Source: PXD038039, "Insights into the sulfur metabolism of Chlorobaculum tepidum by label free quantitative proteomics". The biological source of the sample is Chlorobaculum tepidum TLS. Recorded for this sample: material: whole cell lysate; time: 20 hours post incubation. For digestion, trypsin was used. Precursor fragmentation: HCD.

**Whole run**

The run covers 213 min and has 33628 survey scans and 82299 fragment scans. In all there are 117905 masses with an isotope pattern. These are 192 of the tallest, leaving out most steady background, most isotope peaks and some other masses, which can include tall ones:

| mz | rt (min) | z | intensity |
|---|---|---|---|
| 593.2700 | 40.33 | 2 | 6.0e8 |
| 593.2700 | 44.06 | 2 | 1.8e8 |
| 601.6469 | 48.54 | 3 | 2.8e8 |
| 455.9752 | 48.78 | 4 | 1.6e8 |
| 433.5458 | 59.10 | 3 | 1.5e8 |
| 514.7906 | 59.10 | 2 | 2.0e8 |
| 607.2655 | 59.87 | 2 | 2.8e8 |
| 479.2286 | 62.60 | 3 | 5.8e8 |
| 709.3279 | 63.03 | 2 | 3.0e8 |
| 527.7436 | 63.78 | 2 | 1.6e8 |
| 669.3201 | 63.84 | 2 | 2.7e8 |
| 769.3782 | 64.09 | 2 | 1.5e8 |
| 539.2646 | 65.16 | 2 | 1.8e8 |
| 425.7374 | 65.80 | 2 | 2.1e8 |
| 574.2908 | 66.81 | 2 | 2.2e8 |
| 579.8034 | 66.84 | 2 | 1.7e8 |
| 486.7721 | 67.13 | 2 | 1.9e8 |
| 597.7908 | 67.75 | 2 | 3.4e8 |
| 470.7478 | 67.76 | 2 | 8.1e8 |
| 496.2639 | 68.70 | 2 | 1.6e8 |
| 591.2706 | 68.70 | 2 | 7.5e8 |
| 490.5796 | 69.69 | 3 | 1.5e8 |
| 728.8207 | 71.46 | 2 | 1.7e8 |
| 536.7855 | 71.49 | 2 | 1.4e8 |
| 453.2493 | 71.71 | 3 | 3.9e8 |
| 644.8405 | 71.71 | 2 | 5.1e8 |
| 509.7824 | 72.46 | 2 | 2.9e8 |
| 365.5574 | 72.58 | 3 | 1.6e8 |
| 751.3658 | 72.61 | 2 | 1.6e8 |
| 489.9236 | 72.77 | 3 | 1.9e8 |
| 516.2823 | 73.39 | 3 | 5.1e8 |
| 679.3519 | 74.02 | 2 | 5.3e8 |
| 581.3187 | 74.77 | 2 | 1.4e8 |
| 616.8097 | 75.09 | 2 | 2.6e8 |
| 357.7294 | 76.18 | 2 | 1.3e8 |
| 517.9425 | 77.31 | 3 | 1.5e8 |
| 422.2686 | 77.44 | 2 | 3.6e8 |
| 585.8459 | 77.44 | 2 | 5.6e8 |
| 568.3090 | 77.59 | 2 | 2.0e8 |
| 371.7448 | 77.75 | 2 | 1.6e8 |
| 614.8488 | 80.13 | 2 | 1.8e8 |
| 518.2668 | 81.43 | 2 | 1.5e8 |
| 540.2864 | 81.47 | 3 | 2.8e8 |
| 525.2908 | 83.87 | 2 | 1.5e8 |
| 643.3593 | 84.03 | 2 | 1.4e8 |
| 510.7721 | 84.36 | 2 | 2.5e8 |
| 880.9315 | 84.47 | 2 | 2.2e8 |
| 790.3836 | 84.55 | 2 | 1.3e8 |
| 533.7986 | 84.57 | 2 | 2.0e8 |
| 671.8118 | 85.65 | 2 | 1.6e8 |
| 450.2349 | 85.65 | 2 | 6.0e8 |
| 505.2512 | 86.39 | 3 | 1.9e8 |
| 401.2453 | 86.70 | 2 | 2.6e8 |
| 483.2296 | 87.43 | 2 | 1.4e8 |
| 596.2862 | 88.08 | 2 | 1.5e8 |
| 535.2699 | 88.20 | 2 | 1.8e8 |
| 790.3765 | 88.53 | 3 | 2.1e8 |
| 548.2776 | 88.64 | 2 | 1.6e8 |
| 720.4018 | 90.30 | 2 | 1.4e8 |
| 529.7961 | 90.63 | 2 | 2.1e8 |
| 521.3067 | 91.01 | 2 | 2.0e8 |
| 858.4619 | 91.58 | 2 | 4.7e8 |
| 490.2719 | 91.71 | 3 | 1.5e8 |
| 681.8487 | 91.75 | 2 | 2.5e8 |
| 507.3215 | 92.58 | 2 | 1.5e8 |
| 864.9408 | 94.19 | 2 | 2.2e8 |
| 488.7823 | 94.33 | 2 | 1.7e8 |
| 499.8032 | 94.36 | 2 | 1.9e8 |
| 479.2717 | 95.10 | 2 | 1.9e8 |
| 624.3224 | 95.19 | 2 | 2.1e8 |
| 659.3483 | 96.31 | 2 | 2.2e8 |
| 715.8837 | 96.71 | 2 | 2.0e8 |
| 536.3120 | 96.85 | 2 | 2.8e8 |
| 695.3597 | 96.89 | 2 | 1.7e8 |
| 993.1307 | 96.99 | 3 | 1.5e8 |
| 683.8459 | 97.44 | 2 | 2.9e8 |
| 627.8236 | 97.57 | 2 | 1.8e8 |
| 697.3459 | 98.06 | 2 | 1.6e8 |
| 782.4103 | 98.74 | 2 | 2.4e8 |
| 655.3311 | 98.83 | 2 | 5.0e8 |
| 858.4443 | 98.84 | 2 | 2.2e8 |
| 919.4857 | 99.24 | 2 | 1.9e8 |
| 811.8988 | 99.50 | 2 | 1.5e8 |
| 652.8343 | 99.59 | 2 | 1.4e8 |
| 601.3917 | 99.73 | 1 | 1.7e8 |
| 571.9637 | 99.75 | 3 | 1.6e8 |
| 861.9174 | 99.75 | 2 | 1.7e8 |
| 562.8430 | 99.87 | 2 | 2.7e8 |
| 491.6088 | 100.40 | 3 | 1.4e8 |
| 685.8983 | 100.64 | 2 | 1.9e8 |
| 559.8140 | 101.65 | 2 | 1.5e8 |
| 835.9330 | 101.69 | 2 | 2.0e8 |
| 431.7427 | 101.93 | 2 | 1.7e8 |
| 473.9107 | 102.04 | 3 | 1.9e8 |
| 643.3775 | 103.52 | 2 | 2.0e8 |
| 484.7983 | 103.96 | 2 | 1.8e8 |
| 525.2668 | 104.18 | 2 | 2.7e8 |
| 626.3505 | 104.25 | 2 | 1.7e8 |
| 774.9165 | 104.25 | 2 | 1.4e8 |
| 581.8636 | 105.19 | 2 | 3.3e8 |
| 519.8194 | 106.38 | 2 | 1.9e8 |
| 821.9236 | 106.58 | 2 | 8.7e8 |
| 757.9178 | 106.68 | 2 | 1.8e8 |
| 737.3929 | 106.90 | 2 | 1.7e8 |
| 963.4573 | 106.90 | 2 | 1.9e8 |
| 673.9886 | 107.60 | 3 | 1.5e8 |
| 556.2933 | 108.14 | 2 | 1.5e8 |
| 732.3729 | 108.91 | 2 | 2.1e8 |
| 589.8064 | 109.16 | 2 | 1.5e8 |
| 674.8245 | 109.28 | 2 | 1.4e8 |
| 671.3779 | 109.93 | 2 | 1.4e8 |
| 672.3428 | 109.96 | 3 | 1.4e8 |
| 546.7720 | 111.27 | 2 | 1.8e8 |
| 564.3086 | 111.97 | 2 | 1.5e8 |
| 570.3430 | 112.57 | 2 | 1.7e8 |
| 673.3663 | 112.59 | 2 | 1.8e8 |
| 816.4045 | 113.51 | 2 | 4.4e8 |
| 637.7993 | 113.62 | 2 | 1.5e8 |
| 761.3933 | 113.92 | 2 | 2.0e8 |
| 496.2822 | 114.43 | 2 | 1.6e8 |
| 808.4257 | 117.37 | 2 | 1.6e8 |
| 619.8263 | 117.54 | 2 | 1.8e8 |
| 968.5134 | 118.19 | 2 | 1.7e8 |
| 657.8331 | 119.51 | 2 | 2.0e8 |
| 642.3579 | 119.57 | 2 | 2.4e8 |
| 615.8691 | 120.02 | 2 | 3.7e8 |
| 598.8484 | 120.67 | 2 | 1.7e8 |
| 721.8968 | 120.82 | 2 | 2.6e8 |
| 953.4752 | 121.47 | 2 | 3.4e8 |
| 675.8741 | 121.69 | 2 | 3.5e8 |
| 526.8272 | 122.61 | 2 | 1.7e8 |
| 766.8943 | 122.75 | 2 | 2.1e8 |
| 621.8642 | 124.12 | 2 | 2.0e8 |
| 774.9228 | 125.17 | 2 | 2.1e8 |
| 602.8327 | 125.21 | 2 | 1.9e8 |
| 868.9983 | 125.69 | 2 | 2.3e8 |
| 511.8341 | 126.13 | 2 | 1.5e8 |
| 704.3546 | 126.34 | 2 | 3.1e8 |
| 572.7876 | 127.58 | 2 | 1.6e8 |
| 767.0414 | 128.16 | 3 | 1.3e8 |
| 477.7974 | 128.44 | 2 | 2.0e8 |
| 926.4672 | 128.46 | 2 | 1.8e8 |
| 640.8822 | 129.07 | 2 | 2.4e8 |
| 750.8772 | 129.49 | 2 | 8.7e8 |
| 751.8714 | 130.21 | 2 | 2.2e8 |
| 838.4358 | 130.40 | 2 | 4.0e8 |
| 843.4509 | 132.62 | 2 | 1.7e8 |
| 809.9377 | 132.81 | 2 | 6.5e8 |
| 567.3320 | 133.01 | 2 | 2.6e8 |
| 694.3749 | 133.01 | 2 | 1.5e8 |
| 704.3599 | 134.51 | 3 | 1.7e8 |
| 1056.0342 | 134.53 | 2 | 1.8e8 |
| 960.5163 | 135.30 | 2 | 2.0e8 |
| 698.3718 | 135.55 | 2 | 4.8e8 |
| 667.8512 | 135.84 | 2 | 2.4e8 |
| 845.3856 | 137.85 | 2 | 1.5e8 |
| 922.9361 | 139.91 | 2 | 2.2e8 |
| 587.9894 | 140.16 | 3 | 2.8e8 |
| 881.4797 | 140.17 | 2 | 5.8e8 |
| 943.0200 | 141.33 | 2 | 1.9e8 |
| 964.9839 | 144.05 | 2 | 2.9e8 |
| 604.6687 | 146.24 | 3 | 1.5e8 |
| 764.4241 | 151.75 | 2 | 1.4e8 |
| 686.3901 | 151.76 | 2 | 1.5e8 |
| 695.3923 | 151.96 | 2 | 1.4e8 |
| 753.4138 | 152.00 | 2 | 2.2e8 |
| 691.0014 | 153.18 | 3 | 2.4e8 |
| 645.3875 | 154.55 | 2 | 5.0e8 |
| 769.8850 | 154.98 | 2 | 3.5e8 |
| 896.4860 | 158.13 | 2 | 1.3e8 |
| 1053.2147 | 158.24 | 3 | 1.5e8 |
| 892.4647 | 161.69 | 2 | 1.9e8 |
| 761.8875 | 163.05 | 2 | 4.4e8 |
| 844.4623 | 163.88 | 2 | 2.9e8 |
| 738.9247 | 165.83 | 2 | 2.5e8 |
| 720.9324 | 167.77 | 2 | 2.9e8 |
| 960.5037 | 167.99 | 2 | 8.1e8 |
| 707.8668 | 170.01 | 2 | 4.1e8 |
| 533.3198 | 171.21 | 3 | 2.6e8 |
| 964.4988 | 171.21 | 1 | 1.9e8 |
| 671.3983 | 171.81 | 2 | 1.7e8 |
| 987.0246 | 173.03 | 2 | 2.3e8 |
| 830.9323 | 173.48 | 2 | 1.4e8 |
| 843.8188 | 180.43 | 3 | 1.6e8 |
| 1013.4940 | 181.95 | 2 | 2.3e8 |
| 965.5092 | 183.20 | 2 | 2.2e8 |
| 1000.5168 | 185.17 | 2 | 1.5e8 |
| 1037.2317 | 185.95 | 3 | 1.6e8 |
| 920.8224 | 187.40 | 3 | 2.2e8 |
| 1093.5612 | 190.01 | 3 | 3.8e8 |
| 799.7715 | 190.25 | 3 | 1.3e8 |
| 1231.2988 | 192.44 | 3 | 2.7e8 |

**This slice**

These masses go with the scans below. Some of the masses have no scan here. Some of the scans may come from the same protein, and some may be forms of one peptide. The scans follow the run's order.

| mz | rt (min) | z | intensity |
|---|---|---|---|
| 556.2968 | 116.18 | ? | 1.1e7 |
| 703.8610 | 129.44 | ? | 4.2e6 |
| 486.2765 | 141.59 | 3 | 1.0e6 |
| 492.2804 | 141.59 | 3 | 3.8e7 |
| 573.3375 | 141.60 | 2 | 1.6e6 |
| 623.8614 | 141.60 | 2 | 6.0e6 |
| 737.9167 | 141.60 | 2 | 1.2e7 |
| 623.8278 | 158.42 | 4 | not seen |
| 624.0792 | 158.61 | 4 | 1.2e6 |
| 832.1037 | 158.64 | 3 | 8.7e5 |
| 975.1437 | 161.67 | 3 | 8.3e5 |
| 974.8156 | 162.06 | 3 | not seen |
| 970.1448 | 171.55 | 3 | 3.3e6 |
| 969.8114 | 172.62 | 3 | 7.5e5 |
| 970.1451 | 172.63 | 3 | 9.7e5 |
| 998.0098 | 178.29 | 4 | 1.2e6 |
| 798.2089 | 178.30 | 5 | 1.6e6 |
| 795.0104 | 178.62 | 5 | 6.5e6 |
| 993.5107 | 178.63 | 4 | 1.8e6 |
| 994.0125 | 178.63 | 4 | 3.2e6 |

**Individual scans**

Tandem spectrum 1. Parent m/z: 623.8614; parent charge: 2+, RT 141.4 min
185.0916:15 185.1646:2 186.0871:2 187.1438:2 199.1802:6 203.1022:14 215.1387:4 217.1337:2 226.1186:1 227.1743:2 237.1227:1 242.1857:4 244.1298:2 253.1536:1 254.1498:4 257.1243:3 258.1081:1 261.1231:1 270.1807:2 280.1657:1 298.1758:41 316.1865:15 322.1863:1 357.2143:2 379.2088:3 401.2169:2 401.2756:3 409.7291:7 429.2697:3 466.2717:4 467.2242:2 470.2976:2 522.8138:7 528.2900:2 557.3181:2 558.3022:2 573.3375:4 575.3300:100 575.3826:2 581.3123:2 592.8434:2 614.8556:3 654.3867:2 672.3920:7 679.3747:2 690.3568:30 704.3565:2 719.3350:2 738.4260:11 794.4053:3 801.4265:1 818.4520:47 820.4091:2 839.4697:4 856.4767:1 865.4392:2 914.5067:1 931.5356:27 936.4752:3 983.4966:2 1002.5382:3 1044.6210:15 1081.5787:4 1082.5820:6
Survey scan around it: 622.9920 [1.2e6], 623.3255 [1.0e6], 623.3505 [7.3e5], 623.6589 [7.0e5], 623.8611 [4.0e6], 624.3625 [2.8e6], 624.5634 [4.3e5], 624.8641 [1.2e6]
First choice: TTLIKDPVGFR [firm, 99%]
From: Adenine phosphoribosyltransferase (apt, Q8KFM9)
Explained peaks: {"185.0916": "b2-H2O", "187.1438": "internal-TL-CO", "199.1802": "internal-LI-CO", "203.1022": "b2", "215.1387": "internal-TL", "227.1743": "internal-LI", "242.1857": "internal-IK", "244.1298": "internal-KD", "254.1498": "internal-PVG", "270.1807": "b5-H2O++", "298.1758": "b3-H2O", "316.1865": "b3", "322.1863": "y2", "357.2143": "internal-IKD", "379.2088": "y3", "401.2169": "y7-NH3++", "401.2756": "a4", "409.7291": "y7++", "429.2697": "b4", "466.2717": "y8++", "470.2976": "internal-LIKD", "522.8138": "y9++", "528.2900": "b10-NH3++", "558.3022": "y5-NH3", "573.3375": "y10++", "575.3300": "y5", "614.8556": "precursor-H2O++", "654.3867": "b6-H2O", "672.3920": "b6", "690.3568": "y6", "801.4265": "y7-NH3", "818.4520": "y7", "914.5067": "y8-NH3", "931.5356": "y8", "1044.6210": "y9"}

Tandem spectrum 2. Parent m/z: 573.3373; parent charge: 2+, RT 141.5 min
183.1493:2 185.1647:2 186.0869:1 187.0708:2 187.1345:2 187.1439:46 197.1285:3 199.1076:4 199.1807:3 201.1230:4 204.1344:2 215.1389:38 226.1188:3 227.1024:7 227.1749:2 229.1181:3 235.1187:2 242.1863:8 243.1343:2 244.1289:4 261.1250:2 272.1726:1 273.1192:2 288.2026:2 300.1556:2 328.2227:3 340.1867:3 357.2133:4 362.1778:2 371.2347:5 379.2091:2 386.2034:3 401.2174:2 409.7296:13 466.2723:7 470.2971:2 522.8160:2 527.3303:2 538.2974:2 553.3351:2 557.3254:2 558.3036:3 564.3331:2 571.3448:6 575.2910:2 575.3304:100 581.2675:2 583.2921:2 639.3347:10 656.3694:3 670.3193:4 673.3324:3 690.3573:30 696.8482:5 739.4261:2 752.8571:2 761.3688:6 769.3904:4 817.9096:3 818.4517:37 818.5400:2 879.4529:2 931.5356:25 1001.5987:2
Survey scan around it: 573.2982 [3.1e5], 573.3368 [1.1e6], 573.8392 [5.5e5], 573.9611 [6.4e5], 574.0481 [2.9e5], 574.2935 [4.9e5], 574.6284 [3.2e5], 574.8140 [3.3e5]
Against scan 1, this peptide measures about 101.05 Da lighter. The two peak together, so the shorter may have broken off the longer in the ion source. The peaks in common include that scan's y3, y5, y6, y7, y7++, y8, y8++ and y9++. Moved by the same mass: scan 1's b3 to 215.1389 (b2 here), b4 to 328.2227 (b3 here), b6 to 571.3448 (b5 here).
First choice: TLIKDPVGFR [firm, 99%]
From: Adenine phosphoribosyltransferase (apt, Q8KFM9)
Explained peaks: {"187.1439": "a2", "197.1285": "b2-H2O", "199.1807": "internal-LI-CO", "215.1389": "b2", "227.1749": "internal-LI", "242.1863": "internal-IK", "244.1289": "internal-KD", "328.2227": "b3", "357.2133": "internal-IKD", "379.2091": "y3", "401.2174": "y7-NH3++", "409.7296": "y7++", "466.2723": "y8++", "470.2971": "internal-LIKD", "522.8160": "y9++", "553.3351": "b5-H2O", "558.3036": "y5-NH3", "564.3331": "precursor-H2O++", "571.3448": "b5", "575.3304": "y5", "673.3324": "y6-NH3", "690.3573": "y6", "818.4517": "y7", "931.5356": "y8"}

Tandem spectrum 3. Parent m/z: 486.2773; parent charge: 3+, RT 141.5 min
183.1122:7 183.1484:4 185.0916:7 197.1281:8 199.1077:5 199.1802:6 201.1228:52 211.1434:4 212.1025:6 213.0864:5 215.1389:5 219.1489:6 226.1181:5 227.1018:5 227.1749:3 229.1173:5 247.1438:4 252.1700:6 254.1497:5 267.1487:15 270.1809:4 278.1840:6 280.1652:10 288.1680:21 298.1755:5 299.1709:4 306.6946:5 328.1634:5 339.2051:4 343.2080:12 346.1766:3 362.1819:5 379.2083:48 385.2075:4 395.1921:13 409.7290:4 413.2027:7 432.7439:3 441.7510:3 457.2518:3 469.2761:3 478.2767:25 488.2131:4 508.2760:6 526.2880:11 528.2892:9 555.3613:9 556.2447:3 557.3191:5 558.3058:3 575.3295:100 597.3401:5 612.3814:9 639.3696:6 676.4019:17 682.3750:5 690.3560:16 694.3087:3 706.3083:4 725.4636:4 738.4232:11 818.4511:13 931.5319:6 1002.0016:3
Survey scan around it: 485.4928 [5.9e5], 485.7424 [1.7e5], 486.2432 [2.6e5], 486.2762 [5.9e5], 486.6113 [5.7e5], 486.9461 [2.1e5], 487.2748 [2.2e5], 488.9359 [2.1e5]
First choice: DIT(-18.01)TLIKDPVGFR [tentative, 45%]; DITT(-18.01)LIKDPVGFR [tentative, 45%]
From: Adenine phosphoribosyltransferase (apt, Q8KFM9)
Explained peaks (first sequence): {"185.0916": "internal-T(-18.01)T", "197.1281": "internal-IT(-18.01)", "199.1802": "internal-LI-CO", "201.1228": "a2", "213.0864": "internal-DP", "215.1389": "internal-TL", "227.1749": "internal-LI", "229.1173": "b2", "254.1497": "internal-PVG", "280.1652": "internal-IT(-18.01)T-H2O", "288.1680": "y5++", "298.1755": "internal-IT(-18.01)T", "362.1819": "y3-NH3", "379.2083": "y3", "385.2075": "a4", "395.1921": "b4-H2O", "409.7290": "y7++", "413.2027": "b4", "432.7439": "b8-H2O++", "441.7510": "b8++", "478.2767": "y4", "508.2760": "b5-H2O", "526.2880": "b5", "558.3058": "y5-NH3", "575.3295": "y5", "639.3696": "b6", "690.3560": "y6", "818.4511": "y7", "931.5319": "y8"}

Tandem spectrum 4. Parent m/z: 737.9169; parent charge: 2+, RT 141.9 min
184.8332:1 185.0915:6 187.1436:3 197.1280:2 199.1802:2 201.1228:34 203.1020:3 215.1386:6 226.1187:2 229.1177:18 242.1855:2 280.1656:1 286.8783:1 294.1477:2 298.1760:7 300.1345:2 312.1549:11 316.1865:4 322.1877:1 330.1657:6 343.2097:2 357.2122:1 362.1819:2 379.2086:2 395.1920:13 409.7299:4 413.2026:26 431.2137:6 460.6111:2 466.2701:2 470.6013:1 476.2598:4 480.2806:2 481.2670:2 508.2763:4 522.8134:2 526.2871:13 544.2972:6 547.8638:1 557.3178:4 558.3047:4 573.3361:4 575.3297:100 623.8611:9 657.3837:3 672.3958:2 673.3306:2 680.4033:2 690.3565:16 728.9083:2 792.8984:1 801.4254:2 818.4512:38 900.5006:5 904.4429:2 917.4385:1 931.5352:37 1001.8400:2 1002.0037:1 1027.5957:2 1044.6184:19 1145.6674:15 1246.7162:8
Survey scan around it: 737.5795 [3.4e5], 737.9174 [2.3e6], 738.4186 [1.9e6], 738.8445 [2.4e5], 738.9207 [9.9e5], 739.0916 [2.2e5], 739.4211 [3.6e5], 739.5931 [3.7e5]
Against scan 1, the neutral mass is about 228.11 Da heavier. The two peak together, so the shorter may have broken off the longer in the ion source. Recurring here: that scan's y6, y7, y7++, y8, y8++, y9, y9++ and y10++. Moved by the same mass: that scan's b2 to 431.2137 (b4 here), b3 to 544.2972 (b5 here), b4 to 657.3837 (b6 here), b6 to 900.5006 (b8 here).
First choice: DITTLIKDPVGFR [firm, 99%]
From: Adenine phosphoribosyltransferase (apt, Q8KFM9)
Explained peaks: {"185.0915": "internal-TT-H2O", "187.1436": "internal-IT-CO", "197.1280": "internal-PV", "201.1228": "a2", "203.1020": "internal-TT", "215.1386": "internal-IT", "229.1177": "b2", "242.1855": "internal-IK", "298.1760": "internal-ITT-H2O", "312.1549": "b3-H2O", "316.1865": "internal-ITT", "322.1877": "y2", "330.1657": "b3", "357.2122": "internal-IKD", "362.1819": "y3-NH3", "379.2086": "y3", "409.7299": "y7++", "413.2026": "b4-H2O", "431.2137": "b4", "466.2701": "y8++", "522.8134": "y9++", "526.2871": "b5-H2O", "544.2972": "b5", "558.3047": "y5-NH3", "573.3361": "y10++", "575.3297": "y5", "623.8611": "y11++", "657.3837": "b6", "673.3306": "y6-NH3", "680.4033": "y12++", "690.3565": "y6", "728.9083": "precursor-H2O++", "801.4254": "y7-NH3", "818.4512": "y7", "900.5006": "b8", "931.5352": "y8", "1027.5957": "y9-NH3", "1044.6184": "y9", "1145.6674": "y10", "1246.7162": "y11"}

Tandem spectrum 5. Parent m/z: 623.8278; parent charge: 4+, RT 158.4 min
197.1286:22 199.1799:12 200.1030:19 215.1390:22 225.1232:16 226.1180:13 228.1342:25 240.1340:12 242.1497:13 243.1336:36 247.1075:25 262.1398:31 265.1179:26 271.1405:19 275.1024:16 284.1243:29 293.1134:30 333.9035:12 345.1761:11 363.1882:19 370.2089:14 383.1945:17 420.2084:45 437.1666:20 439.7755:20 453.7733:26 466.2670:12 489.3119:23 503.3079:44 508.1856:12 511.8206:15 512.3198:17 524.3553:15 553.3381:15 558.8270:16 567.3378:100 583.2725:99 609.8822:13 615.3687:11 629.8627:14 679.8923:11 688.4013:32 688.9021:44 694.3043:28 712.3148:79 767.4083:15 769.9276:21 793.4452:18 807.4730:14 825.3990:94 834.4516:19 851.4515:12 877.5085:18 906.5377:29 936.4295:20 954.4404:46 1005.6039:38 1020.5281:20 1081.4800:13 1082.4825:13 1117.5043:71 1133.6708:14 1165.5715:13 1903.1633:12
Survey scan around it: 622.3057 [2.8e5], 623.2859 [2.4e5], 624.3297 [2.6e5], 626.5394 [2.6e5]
First choice: KPGKLPADVVQLEYELEYGTDK [firm, 99%]
From: Adenine phosphoribosyltransferase (apt, Q8KFM9)
Explained peaks: {"215.1390": "internal-LE-CO", "225.1232": "internal-LE-H2O", "228.1342": "internal-VQ", "242.1497": "internal-QL", "243.1336": "internal-LE", "262.1398": "y2", "265.1179": "internal-EY-CO", "275.1024": "internal-EY-H2O", "284.1243": "internal-PAD", "293.1134": "internal-EY", "345.1761": "y3-H2O", "363.1882": "y3", "383.1945": "internal-PADV", "420.2084": "y4", "437.1666": "internal-YGTD", "453.7733": "b9++", "503.3079": "b10++", "524.3553": "b5", "558.8270": "b11-NH3++", "567.3378": "b11++", "583.2725": "y5", "615.3687": "b12-NH3++", "679.8923": "b13-NH3++", "688.4013": "b13++", "688.9021": "b13++ 13C", "694.3043": "y6-H2O", "712.3148": "y6", "769.9276": "b14++", "807.4730": "b8", "825.3990": "y7", "834.4516": "b15++", "906.5377": "b9", "936.4295": "y8-H2O", "954.4404": "y8", "1005.6039": "b10", "1117.5043": "y9", "1133.6708": "b11"}

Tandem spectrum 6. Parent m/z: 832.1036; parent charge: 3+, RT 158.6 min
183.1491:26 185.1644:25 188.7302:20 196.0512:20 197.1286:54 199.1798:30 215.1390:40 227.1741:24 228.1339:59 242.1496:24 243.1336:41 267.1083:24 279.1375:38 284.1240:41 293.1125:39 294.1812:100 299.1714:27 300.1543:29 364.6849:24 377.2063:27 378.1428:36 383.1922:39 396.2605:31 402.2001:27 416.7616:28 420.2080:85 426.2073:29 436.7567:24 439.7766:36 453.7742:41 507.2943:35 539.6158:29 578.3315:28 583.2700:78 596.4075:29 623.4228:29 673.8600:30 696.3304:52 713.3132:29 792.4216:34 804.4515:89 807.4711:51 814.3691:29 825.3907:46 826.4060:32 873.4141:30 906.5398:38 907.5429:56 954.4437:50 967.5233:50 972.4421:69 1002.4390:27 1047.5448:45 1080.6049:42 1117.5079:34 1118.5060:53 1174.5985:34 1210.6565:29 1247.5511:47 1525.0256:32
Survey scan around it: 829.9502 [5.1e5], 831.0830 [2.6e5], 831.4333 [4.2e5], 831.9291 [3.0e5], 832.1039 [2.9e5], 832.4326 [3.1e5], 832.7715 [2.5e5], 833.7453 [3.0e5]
First choice: KPGKLPADVVQLEYELEYGTDK as its M+2 isotope [good, 90%]
From: Adenine phosphoribosyltransferase (apt, Q8KFM9)
Explained peaks: {"402.2001": "y4-H2O", "420.2080": "y4", "453.7742": "b9++", "583.2700": "y5", "807.4711": "b8", "825.3907": "y7", "906.5398": "b9", "907.5429": "b9 13C", "954.4437": "y8", "1117.5079": "y9", "1118.5060": "y9 13C"}

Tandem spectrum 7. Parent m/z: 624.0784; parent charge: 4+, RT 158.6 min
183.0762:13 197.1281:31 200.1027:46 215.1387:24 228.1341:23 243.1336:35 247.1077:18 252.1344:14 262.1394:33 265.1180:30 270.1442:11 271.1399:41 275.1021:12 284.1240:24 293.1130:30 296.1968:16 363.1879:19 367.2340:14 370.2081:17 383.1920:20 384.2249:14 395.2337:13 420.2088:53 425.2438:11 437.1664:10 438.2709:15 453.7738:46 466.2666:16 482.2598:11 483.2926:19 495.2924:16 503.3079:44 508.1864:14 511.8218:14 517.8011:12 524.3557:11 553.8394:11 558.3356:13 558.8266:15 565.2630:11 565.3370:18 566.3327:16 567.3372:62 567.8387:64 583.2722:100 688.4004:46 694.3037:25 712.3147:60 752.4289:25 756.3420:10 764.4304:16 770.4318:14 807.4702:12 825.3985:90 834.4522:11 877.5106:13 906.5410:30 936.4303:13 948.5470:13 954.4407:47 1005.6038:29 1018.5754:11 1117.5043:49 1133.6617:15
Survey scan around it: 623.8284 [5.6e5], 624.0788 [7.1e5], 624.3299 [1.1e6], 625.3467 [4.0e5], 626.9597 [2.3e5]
First choice: KPGKLPADVVQLEYELEYGTDK as its M+1 isotope [firm, 99%]
From: Adenine phosphoribosyltransferase (apt, Q8KFM9)
Explained peaks: {"215.1387": "internal-LE-CO", "228.1341": "internal-VQ", "243.1336": "internal-LE", "262.1394": "y2", "265.1180": "internal-EY-CO", "275.1021": "internal-EY-H2O", "284.1240": "internal-PAD", "293.1130": "internal-EY", "363.1879": "y3", "383.1920": "internal-PADV", "395.2337": "b8-H2O++", "420.2088": "y4", "437.1664": "internal-YGTD", "453.7738": "b9++", "482.2598": "internal-PADVV", "503.3079": "b10++", "524.3557": "b5", "558.3356": "b11-H2O++", "558.8266": "b11-NH3++", "565.2630": "y5-H2O", "567.3372": "b11++", "567.8387": "b11++ 13C", "583.2722": "y5", "688.4004": "b13++", "694.3037": "y6-H2O", "712.3147": "y6", "807.4702": "b8", "825.3985": "y7", "834.4522": "b15++", "906.5410": "b9", "936.4303": "y8-H2O", "954.4407": "y8", "1005.6038": "b10", "1117.5043": "y9", "1133.6617": "b11"}

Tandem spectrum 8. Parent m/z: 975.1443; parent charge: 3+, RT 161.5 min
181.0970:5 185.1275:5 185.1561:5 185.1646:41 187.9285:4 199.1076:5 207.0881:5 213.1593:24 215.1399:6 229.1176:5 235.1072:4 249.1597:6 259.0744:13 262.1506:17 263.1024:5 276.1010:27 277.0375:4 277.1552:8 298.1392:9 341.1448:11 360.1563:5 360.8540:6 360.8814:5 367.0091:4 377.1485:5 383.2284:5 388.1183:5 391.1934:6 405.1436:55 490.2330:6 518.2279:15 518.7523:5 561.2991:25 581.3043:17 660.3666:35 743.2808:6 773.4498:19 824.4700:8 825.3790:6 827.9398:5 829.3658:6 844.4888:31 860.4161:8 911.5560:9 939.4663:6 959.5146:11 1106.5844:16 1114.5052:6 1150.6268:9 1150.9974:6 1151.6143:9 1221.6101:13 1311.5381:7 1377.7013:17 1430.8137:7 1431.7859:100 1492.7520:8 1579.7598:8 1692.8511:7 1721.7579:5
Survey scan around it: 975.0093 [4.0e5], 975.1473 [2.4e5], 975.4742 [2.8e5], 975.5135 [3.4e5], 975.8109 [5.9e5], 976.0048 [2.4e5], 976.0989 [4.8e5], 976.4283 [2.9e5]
First choice: LVIDNM(+15.99)TQHYLSN(+0.98)GVDFDAIVGIESR [good, 95%]
From: Adenine phosphoribosyltransferase (apt, Q8KFM9)
Explained peaks: {"185.1646": "a2", "213.1593": "b2", "262.1506": "y2", "377.1485": "internal-M(+15.99)TQ", "391.1934": "y3", "561.2991": "y5", "660.3666": "y6", "773.4498": "y7", "844.4888": "y8", "959.5146": "y9", "1106.5844": "y10", "1221.6101": "y11", "1377.7013": "y13", "1579.7598": "y15", "1692.8511": "y16"}

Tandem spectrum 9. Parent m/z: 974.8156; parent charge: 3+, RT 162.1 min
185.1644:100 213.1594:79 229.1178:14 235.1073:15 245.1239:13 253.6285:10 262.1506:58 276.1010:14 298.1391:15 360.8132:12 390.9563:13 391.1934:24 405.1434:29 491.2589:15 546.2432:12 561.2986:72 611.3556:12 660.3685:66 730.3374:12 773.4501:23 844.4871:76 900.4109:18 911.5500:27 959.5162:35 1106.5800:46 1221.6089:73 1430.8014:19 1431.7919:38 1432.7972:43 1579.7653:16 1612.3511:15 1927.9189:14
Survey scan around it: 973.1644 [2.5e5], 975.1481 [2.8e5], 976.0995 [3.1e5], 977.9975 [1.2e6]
Against scan 8, the neutral mass is about 0.99 Da lighter. Recurring here: scan 8's y3, y5, y6, y7, y8, y9, y10 and y11.
First choice: LVIDNM(+15.99)TQHYLSNGVDFDAIVGIESR [good, 90%]
From: Adenine phosphoribosyltransferase (apt, Q8KFM9)
Explained peaks: {"185.1644": "a2", "213.1594": "b2", "229.1178": "internal-ID", "245.1239": "y2-NH3", "262.1506": "y2", "391.1934": "y3", "561.2986": "y5", "660.3685": "y6", "773.4501": "y7", "844.4871": "y8", "900.4109": "b16-NH3++", "959.5162": "y9", "1106.5800": "y10", "1221.6089": "y11"}

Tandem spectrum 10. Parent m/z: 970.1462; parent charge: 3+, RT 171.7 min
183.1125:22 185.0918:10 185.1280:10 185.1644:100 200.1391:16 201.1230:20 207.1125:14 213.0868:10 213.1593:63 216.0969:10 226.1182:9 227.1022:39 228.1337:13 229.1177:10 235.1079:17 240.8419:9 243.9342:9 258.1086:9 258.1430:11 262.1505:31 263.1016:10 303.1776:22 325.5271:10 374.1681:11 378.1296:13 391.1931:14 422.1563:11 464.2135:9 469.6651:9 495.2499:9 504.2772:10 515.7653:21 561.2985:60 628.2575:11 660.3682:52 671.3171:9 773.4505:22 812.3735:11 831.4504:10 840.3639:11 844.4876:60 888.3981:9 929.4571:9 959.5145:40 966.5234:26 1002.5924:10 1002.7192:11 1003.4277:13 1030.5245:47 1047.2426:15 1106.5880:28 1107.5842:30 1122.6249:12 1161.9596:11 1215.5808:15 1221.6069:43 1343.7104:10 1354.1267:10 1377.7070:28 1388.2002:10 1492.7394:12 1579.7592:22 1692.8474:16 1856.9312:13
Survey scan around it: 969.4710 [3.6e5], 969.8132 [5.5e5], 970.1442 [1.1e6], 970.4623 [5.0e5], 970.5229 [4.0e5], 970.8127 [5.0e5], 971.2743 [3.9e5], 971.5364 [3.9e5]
First choice: LVIDNMTQHYLSN(+0.98)GVDFDAIVGIESR as its M+1 isotope [good, 90%]
From: Adenine phosphoribosyltransferase (apt, Q8KFM9)
Explained peaks: {"183.1125": "internal-LS-H2O", "185.1280": "internal-AI", "185.1644": "a2", "201.1230": "internal-LS", "213.1593": "b2", "229.1177": "internal-ID", "235.1079": "internal-DF-CO", "262.1505": "y2", "263.1016": "internal-DF", "374.1681": "y3-NH3", "378.1296": "internal-DFD", "391.1931": "y3", "504.2772": "y4", "561.2985": "y5", "660.3682": "y6", "773.4505": "y7", "844.4876": "y8", "959.5145": "y9", "1106.5880": "y10", "1107.5842": "y10 13C", "1215.5808": "b10", "1221.6069": "y11", "1377.7070": "y13", "1492.7394": "y14", "1579.7592": "y15", "1692.8474": "y16"}

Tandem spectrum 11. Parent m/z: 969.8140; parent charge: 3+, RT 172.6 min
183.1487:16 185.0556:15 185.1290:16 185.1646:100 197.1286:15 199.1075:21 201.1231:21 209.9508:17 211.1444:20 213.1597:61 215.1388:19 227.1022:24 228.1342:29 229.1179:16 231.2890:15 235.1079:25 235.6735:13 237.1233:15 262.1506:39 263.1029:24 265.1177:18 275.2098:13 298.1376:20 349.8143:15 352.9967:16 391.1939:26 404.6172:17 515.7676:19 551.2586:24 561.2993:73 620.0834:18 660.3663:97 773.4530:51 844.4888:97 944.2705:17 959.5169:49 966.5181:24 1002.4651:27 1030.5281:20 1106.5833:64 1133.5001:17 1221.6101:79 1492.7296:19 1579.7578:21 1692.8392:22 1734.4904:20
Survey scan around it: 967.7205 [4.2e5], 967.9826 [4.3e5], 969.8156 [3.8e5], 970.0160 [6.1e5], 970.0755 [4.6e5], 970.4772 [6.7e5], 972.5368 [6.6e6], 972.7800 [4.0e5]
Relative to scan 8, the neutral mass is about 15.99 Da lighter. Recurring here: scan 8's y6, y7, y8, y9, y10, y11, y15 and y16.
First choice: LVIDNMTQHYLSN(+0.98)GVDFDAIVGIESR [good, 95%]
From: Adenine phosphoribosyltransferase (apt, Q8KFM9)
Explained peaks: {"185.1290": "internal-AI", "185.1646": "a2", "201.1231": "internal-LS", "213.1597": "b2", "229.1179": "internal-ID", "235.1079": "internal-DF-CO", "262.1506": "y2", "263.1029": "internal-DF", "391.1939": "y3", "561.2993": "y5", "660.3663": "y6", "773.4530": "y7", "844.4888": "y8", "959.5169": "y9", "1106.5833": "y10", "1221.6101": "y11", "1492.7296": "y14", "1579.7578": "y15", "1692.8392": "y16"}

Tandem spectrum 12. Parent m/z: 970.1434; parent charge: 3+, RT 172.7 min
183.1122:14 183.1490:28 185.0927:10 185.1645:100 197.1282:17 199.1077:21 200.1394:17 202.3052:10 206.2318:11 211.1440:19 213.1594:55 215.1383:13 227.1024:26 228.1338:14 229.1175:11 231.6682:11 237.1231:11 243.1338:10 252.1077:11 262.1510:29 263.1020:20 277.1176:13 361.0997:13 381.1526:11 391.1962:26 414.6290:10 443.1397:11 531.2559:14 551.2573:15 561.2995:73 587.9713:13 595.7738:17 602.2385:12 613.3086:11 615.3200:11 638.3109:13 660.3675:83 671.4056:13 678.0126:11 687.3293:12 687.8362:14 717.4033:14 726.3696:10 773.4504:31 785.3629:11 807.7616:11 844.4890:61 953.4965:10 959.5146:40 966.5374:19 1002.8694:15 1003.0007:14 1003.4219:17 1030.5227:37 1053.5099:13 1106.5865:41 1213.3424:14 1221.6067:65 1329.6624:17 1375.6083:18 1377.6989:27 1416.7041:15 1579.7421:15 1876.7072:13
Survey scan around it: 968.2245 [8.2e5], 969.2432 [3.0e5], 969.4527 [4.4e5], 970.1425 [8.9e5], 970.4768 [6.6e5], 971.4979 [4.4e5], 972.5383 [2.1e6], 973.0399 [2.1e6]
First choice: LVIDN(+0.98)MTQHYLSNGVDFDAIVGIESR as its M+1 isotope [fair, 80%]; LVIDNMTQ(+0.98)HYLSNGVDFDAIVGIESR as its M+1 isotope [speculative, 5%]
From: Adenine phosphoribosyltransferase (apt, Q8KFM9)
Explained peaks (first sequence): {"185.1645": "a2", "213.1594": "b2", "215.1383": "internal-IE-CO", "229.1175": "internal-ID", "243.1338": "internal-IE", "262.1510": "y2", "263.1020": "internal-DF", "391.1962": "y3", "561.2995": "y5", "660.3675": "y6", "773.4504": "y7", "785.3629": "b14-H2O++", "844.4890": "y8", "959.5146": "y9", "1053.5099": "b9", "1106.5865": "y10", "1221.6067": "y11", "1329.6624": "b11", "1377.6989": "y13"}

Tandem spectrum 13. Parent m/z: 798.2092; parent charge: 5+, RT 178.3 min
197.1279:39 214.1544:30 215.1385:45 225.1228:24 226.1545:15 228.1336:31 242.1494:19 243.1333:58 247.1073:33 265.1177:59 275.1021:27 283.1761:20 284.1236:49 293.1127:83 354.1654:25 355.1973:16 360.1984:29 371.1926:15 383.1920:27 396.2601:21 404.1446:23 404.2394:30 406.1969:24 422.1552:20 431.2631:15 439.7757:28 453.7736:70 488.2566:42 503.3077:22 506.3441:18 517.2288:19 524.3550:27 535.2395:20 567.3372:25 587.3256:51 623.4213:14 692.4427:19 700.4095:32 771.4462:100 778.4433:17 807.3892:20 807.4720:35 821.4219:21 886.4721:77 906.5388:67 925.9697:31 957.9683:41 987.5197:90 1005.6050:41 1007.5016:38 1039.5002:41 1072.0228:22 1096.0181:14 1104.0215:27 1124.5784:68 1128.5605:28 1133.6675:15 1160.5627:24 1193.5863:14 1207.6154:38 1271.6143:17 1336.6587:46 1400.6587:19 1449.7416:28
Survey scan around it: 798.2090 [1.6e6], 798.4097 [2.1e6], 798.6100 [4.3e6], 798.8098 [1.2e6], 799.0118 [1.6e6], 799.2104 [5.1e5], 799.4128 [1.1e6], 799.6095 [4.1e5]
Against scan 5, the neutral mass is about 1494.73 Da heavier. Shared peaks include that scan's b5, b8, b9, b9++, b10, b10++, b11 and b11++.
First choice: KPGKLPADVVQLEYELEYGTDKIEM(+15.99)HTDALVQGQR [firm, 99%]
From: Adenine phosphoribosyltransferase (apt, Q8KFM9)
Explained peaks: {"214.1544": "internal-QL-CO", "215.1385": "internal-LE-CO", "225.1228": "internal-LE-H2O", "226.1545": "b2", "228.1336": "internal-VQ", "242.1494": "internal-QL", "243.1333": "internal-LE", "265.1177": "internal-EY-CO", "275.1021": "internal-EY-H2O", "283.1761": "b3", "284.1236": "internal-PAD", "293.1127": "internal-EY", "360.1984": "y3", "371.1926": "internal-QLE", "383.1920": "internal-PADV", "396.2601": "internal-PGKL", "404.1446": "internal-EYE-H2O", "404.2394": "b8++", "406.1969": "internal-LEY", "422.1552": "internal-EYE", "453.7736": "b9++", "488.2566": "y4", "503.3077": "b10++", "506.3441": "b5-H2O", "524.3550": "b5", "535.2395": "internal-LEYE", "567.3372": "b11++", "587.3256": "y5", "692.4427": "b7", "700.4095": "y6", "771.4462": "y7", "807.4720": "b8", "821.4219": "y14++", "886.4721": "y8", "906.5388": "b9", "925.9697": "y17-CH4SO++", "957.9683": "y17++", "987.5197": "y9", "1005.6050": "b10", "1007.5016": "y18-CH4SO++", "1039.5002": "y18++", "1072.0228": "y19-CH4SO++", "1104.0215": "y19++", "1124.5784": "y10", "1128.5605": "y20-CH4SO++", "1133.6675": "b11", "1160.5627": "y20++", "1207.6154": "y11-CH4SO", "1271.6143": "y11", "1336.6587": "y12-CH4SO", "1400.6587": "y12", "1449.7416": "y13-CH4SO"}

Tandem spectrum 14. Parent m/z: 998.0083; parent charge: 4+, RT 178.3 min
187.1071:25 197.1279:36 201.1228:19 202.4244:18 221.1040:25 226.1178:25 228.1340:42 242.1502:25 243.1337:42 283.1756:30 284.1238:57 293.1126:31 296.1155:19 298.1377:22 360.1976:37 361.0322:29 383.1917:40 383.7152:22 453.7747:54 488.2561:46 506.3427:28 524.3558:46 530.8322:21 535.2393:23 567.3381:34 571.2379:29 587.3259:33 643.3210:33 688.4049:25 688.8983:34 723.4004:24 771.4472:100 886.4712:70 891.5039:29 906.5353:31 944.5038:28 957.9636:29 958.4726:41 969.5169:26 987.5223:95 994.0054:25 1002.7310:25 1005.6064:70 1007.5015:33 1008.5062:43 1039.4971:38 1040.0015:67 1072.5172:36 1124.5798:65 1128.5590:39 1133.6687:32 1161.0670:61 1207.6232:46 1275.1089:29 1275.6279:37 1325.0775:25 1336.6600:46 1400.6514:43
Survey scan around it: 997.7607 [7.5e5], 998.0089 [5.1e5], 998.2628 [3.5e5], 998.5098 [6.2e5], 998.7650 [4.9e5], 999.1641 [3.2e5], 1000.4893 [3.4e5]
First choice: KPGKLPADVVQLEYELEYGTDKIEM(+15.99)HTDALVQGQR as its M+2 isotope [good, 90%]
From: Adenine phosphoribosyltransferase (apt, Q8KFM9)
Explained peaks: {"228.1340": "internal-VQ", "242.1502": "internal-QL", "243.1337": "internal-LE", "283.1756": "b3", "284.1238": "internal-PAD", "293.1126": "internal-EY", "360.1976": "y3", "383.1917": "internal-PADV", "453.7747": "b9++", "488.2561": "y4", "506.3427": "b5-H2O", "524.3558": "b5", "535.2393": "internal-LEYE", "567.3381": "b11++", "587.3259": "y5", "688.4049": "b13++", "771.4472": "y7", "886.4712": "y8", "906.5353": "b9", "957.9636": "y17++", "958.4726": "y17++ 13C", "969.5169": "y9-H2O", "987.5223": "y9", "1005.6064": "b10", "1007.5015": "y18-CH4SO++", "1039.4971": "y18++", "1040.0015": "y18++ 13C", "1124.5798": "y10", "1133.6687": "b11", "1207.6232": "y11-CH4SO", "1336.6600": "y12-CH4SO", "1400.6514": "y12"}

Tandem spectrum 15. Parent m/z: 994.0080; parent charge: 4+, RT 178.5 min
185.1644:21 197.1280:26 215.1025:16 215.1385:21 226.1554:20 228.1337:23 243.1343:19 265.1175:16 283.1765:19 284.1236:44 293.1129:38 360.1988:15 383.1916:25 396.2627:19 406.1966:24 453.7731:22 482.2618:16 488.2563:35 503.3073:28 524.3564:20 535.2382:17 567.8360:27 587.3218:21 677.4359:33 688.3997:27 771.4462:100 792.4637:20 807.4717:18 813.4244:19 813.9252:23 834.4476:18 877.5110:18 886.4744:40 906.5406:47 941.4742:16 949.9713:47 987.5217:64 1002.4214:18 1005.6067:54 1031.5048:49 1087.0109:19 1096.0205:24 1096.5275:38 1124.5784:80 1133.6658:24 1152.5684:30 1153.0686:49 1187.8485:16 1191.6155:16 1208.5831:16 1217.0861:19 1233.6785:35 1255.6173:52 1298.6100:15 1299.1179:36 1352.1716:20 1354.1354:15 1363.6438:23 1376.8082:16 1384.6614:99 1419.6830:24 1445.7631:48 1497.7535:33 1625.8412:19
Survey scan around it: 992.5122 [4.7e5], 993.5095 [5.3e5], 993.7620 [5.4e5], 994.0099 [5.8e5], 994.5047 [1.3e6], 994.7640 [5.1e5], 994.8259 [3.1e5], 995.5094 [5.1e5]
First choice: KPGKLPADVVQLEYELEYGTDKIEMHTDALVQGQR as its M+2 isotope [firm, 98%]
From: Adenine phosphoribosyltransferase (apt, Q8KFM9)
Explained peaks: {"215.1025": "internal-DV", "215.1385": "internal-LE-CO", "226.1554": "b2", "228.1337": "internal-VQ", "243.1343": "internal-LE", "265.1175": "internal-EY-CO", "283.1765": "b3", "284.1236": "internal-PAD", "293.1129": "internal-EY", "360.1988": "y3", "383.1916": "internal-PADV", "396.2627": "internal-PGKL", "406.1966": "internal-LEY", "453.7731": "b9++", "482.2618": "internal-PADVV", "488.2563": "y4", "503.3073": "b10++", "524.3564": "b5", "535.2382": "internal-LEYE", "587.3218": "y5", "688.3997": "b13++", "771.4462": "y7", "807.4717": "b8", "813.4244": "y14++", "813.9252": "y14++ 13C", "834.4476": "b15++", "886.4744": "y8", "906.5406": "b9", "949.9713": "y17++", "987.5217": "y9", "1005.6067": "b10", "1031.5048": "y18++", "1087.0109": "y19-H2O++", "1096.0205": "y19++", "1096.5275": "y19++ 13C", "1124.5784": "y10", "1133.6658": "b11", "1152.5684": "y20++", "1153.0686": "y20++ 13C", "1208.5831": "y21-NH3++", "1217.0861": "y21++", "1255.6173": "y11", "1298.6100": "y22++", "1299.1179": "y22++ 13C", "1354.1354": "y23-H2O++", "1384.6614": "y12", "1419.6830": "y24++", "1497.7535": "y13", "1625.8412": "y14"}

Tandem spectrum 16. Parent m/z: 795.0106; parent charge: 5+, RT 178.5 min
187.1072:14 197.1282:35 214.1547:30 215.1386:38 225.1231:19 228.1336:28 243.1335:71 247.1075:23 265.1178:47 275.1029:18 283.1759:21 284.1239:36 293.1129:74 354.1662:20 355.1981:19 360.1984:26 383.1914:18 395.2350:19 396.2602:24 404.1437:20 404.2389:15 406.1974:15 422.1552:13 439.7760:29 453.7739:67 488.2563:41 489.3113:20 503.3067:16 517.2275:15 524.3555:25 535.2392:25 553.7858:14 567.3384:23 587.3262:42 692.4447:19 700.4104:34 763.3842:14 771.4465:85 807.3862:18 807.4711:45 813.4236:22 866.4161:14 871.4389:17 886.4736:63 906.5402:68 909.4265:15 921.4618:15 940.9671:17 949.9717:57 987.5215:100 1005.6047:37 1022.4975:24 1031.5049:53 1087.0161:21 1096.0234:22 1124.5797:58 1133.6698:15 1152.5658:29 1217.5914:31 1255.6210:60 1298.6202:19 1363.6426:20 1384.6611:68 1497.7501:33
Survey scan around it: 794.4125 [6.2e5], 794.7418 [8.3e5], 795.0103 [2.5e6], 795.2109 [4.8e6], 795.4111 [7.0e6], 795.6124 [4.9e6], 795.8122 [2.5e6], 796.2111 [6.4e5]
Relative to scan 13, this peptide measures about 15.99 Da lighter. The peaks in common include scan 13's y3, y4, y5, y6, y7, y8, y9 and y10. Moved by the same mass, divided by the ion's charge: scan 13's y11 to 1255.6210, y12 to 1384.6611, y14++ to 813.4236, y17++ to 949.9717, y18++ to 1031.5049.
First choice: KPGKLPADVVQLEYELEYGTDKIEMHTDALVQGQR [firm, 99%]
From: Adenine phosphoribosyltransferase (apt, Q8KFM9)
Explained peaks: {"215.1386": "internal-LE-CO", "225.1231": "internal-LE-H2O", "228.1336": "internal-VQ", "243.1335": "internal-LE", "265.1178": "internal-EY-CO", "275.1029": "internal-EY-H2O", "283.1759": "b3", "284.1239": "internal-PAD", "293.1129": "internal-EY", "360.1984": "y3", "383.1914": "internal-PADV", "395.2350": "b8-H2O++", "396.2602": "internal-PGKL", "404.1437": "internal-EYE-H2O", "404.2389": "b8++", "406.1974": "internal-LEY", "422.1552": "internal-EYE", "453.7739": "b9++", "488.2563": "y4", "503.3067": "b10++", "524.3555": "b5", "535.2392": "internal-LEYE", "553.7858": "y10-H2O++", "567.3384": "b11++", "587.3262": "y5", "692.4447": "b7", "700.4104": "y6", "771.4465": "y7", "807.4711": "b8", "813.4236": "y14++", "886.4736": "y8", "906.5402": "b9", "921.4618": "y16++", "940.9671": "y17-H2O++", "949.9717": "y17++", "987.5215": "y9", "1005.6047": "b10", "1022.4975": "y26+++", "1031.5049": "y18++", "1087.0161": "y19-H2O++", "1096.0234": "y19++", "1124.5797": "y10", "1133.6698": "b11", "1152.5658": "y20++", "1255.6210": "y11", "1298.6202": "y22++", "1384.6611": "y12", "1497.7501": "y13"}

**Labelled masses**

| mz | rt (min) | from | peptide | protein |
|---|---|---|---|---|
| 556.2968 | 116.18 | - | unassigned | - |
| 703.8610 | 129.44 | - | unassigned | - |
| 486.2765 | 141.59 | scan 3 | DIT(-18.01)TLIKDPVGFR (site uncertain) | apt |
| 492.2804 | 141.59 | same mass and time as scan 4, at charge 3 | DITTLIKDPVGFR | apt |
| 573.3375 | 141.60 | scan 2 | TLIKDPVGFR | apt |
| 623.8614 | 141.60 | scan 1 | TTLIKDPVGFR | apt |
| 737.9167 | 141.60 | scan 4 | DITTLIKDPVGFR | apt |
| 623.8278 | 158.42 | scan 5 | KPGKLPADVVQLEYELEYGTDK | apt |
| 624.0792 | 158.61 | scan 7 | KPGKLPADVVQLEYELEYGTDK as its M+1 isotope | apt |
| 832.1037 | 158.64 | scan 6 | KPGKLPADVVQLEYELEYGTDK as its M+2 isotope | apt |
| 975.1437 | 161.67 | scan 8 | LVIDNM(+15.99)TQHYLSN(+0.98)GVDFDAIVGIESR | apt |
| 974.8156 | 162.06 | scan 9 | LVIDNM(+15.99)TQHYLSNGVDFDAIVGIESR | apt |
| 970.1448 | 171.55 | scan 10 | LVIDNMTQHYLSN(+0.98)GVDFDAIVGIESR as its M+1 isotope | apt |
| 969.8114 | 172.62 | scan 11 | LVIDNMTQHYLSN(+0.98)GVDFDAIVGIESR | apt |
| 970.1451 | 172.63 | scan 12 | LVIDN(+0.98)MTQHYLSNGVDFDAIVGIESR as its M+1 isotope (uncertain) | apt |
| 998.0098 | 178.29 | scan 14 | KPGKLPADVVQLEYELEYGTDKIEM(+15.99)HTDALVQGQR as its M+2 isotope | apt |
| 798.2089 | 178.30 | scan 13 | KPGKLPADVVQLEYELEYGTDKIEM(+15.99)HTDALVQGQR | apt |
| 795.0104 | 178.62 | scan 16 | KPGKLPADVVQLEYELEYGTDKIEMHTDALVQGQR | apt |
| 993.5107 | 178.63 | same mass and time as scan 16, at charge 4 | KPGKLPADVVQLEYELEYGTDKIEMHTDALVQGQR | apt |
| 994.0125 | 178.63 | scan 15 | KPGKLPADVVQLEYELEYGTDKIEMHTDALVQGQR as its M+2 isotope | apt |

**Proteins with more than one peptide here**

- Scans 1, 2, 3, 4, 5, 6, 7, 8, 9, 10, 11, 12, 13, 14, 15 and 16: 6 peptides of Adenine phosphoribosyltransferase (apt, Q8KFM9). These scans cover residues 22-60 and 81-115 of its 177 residues.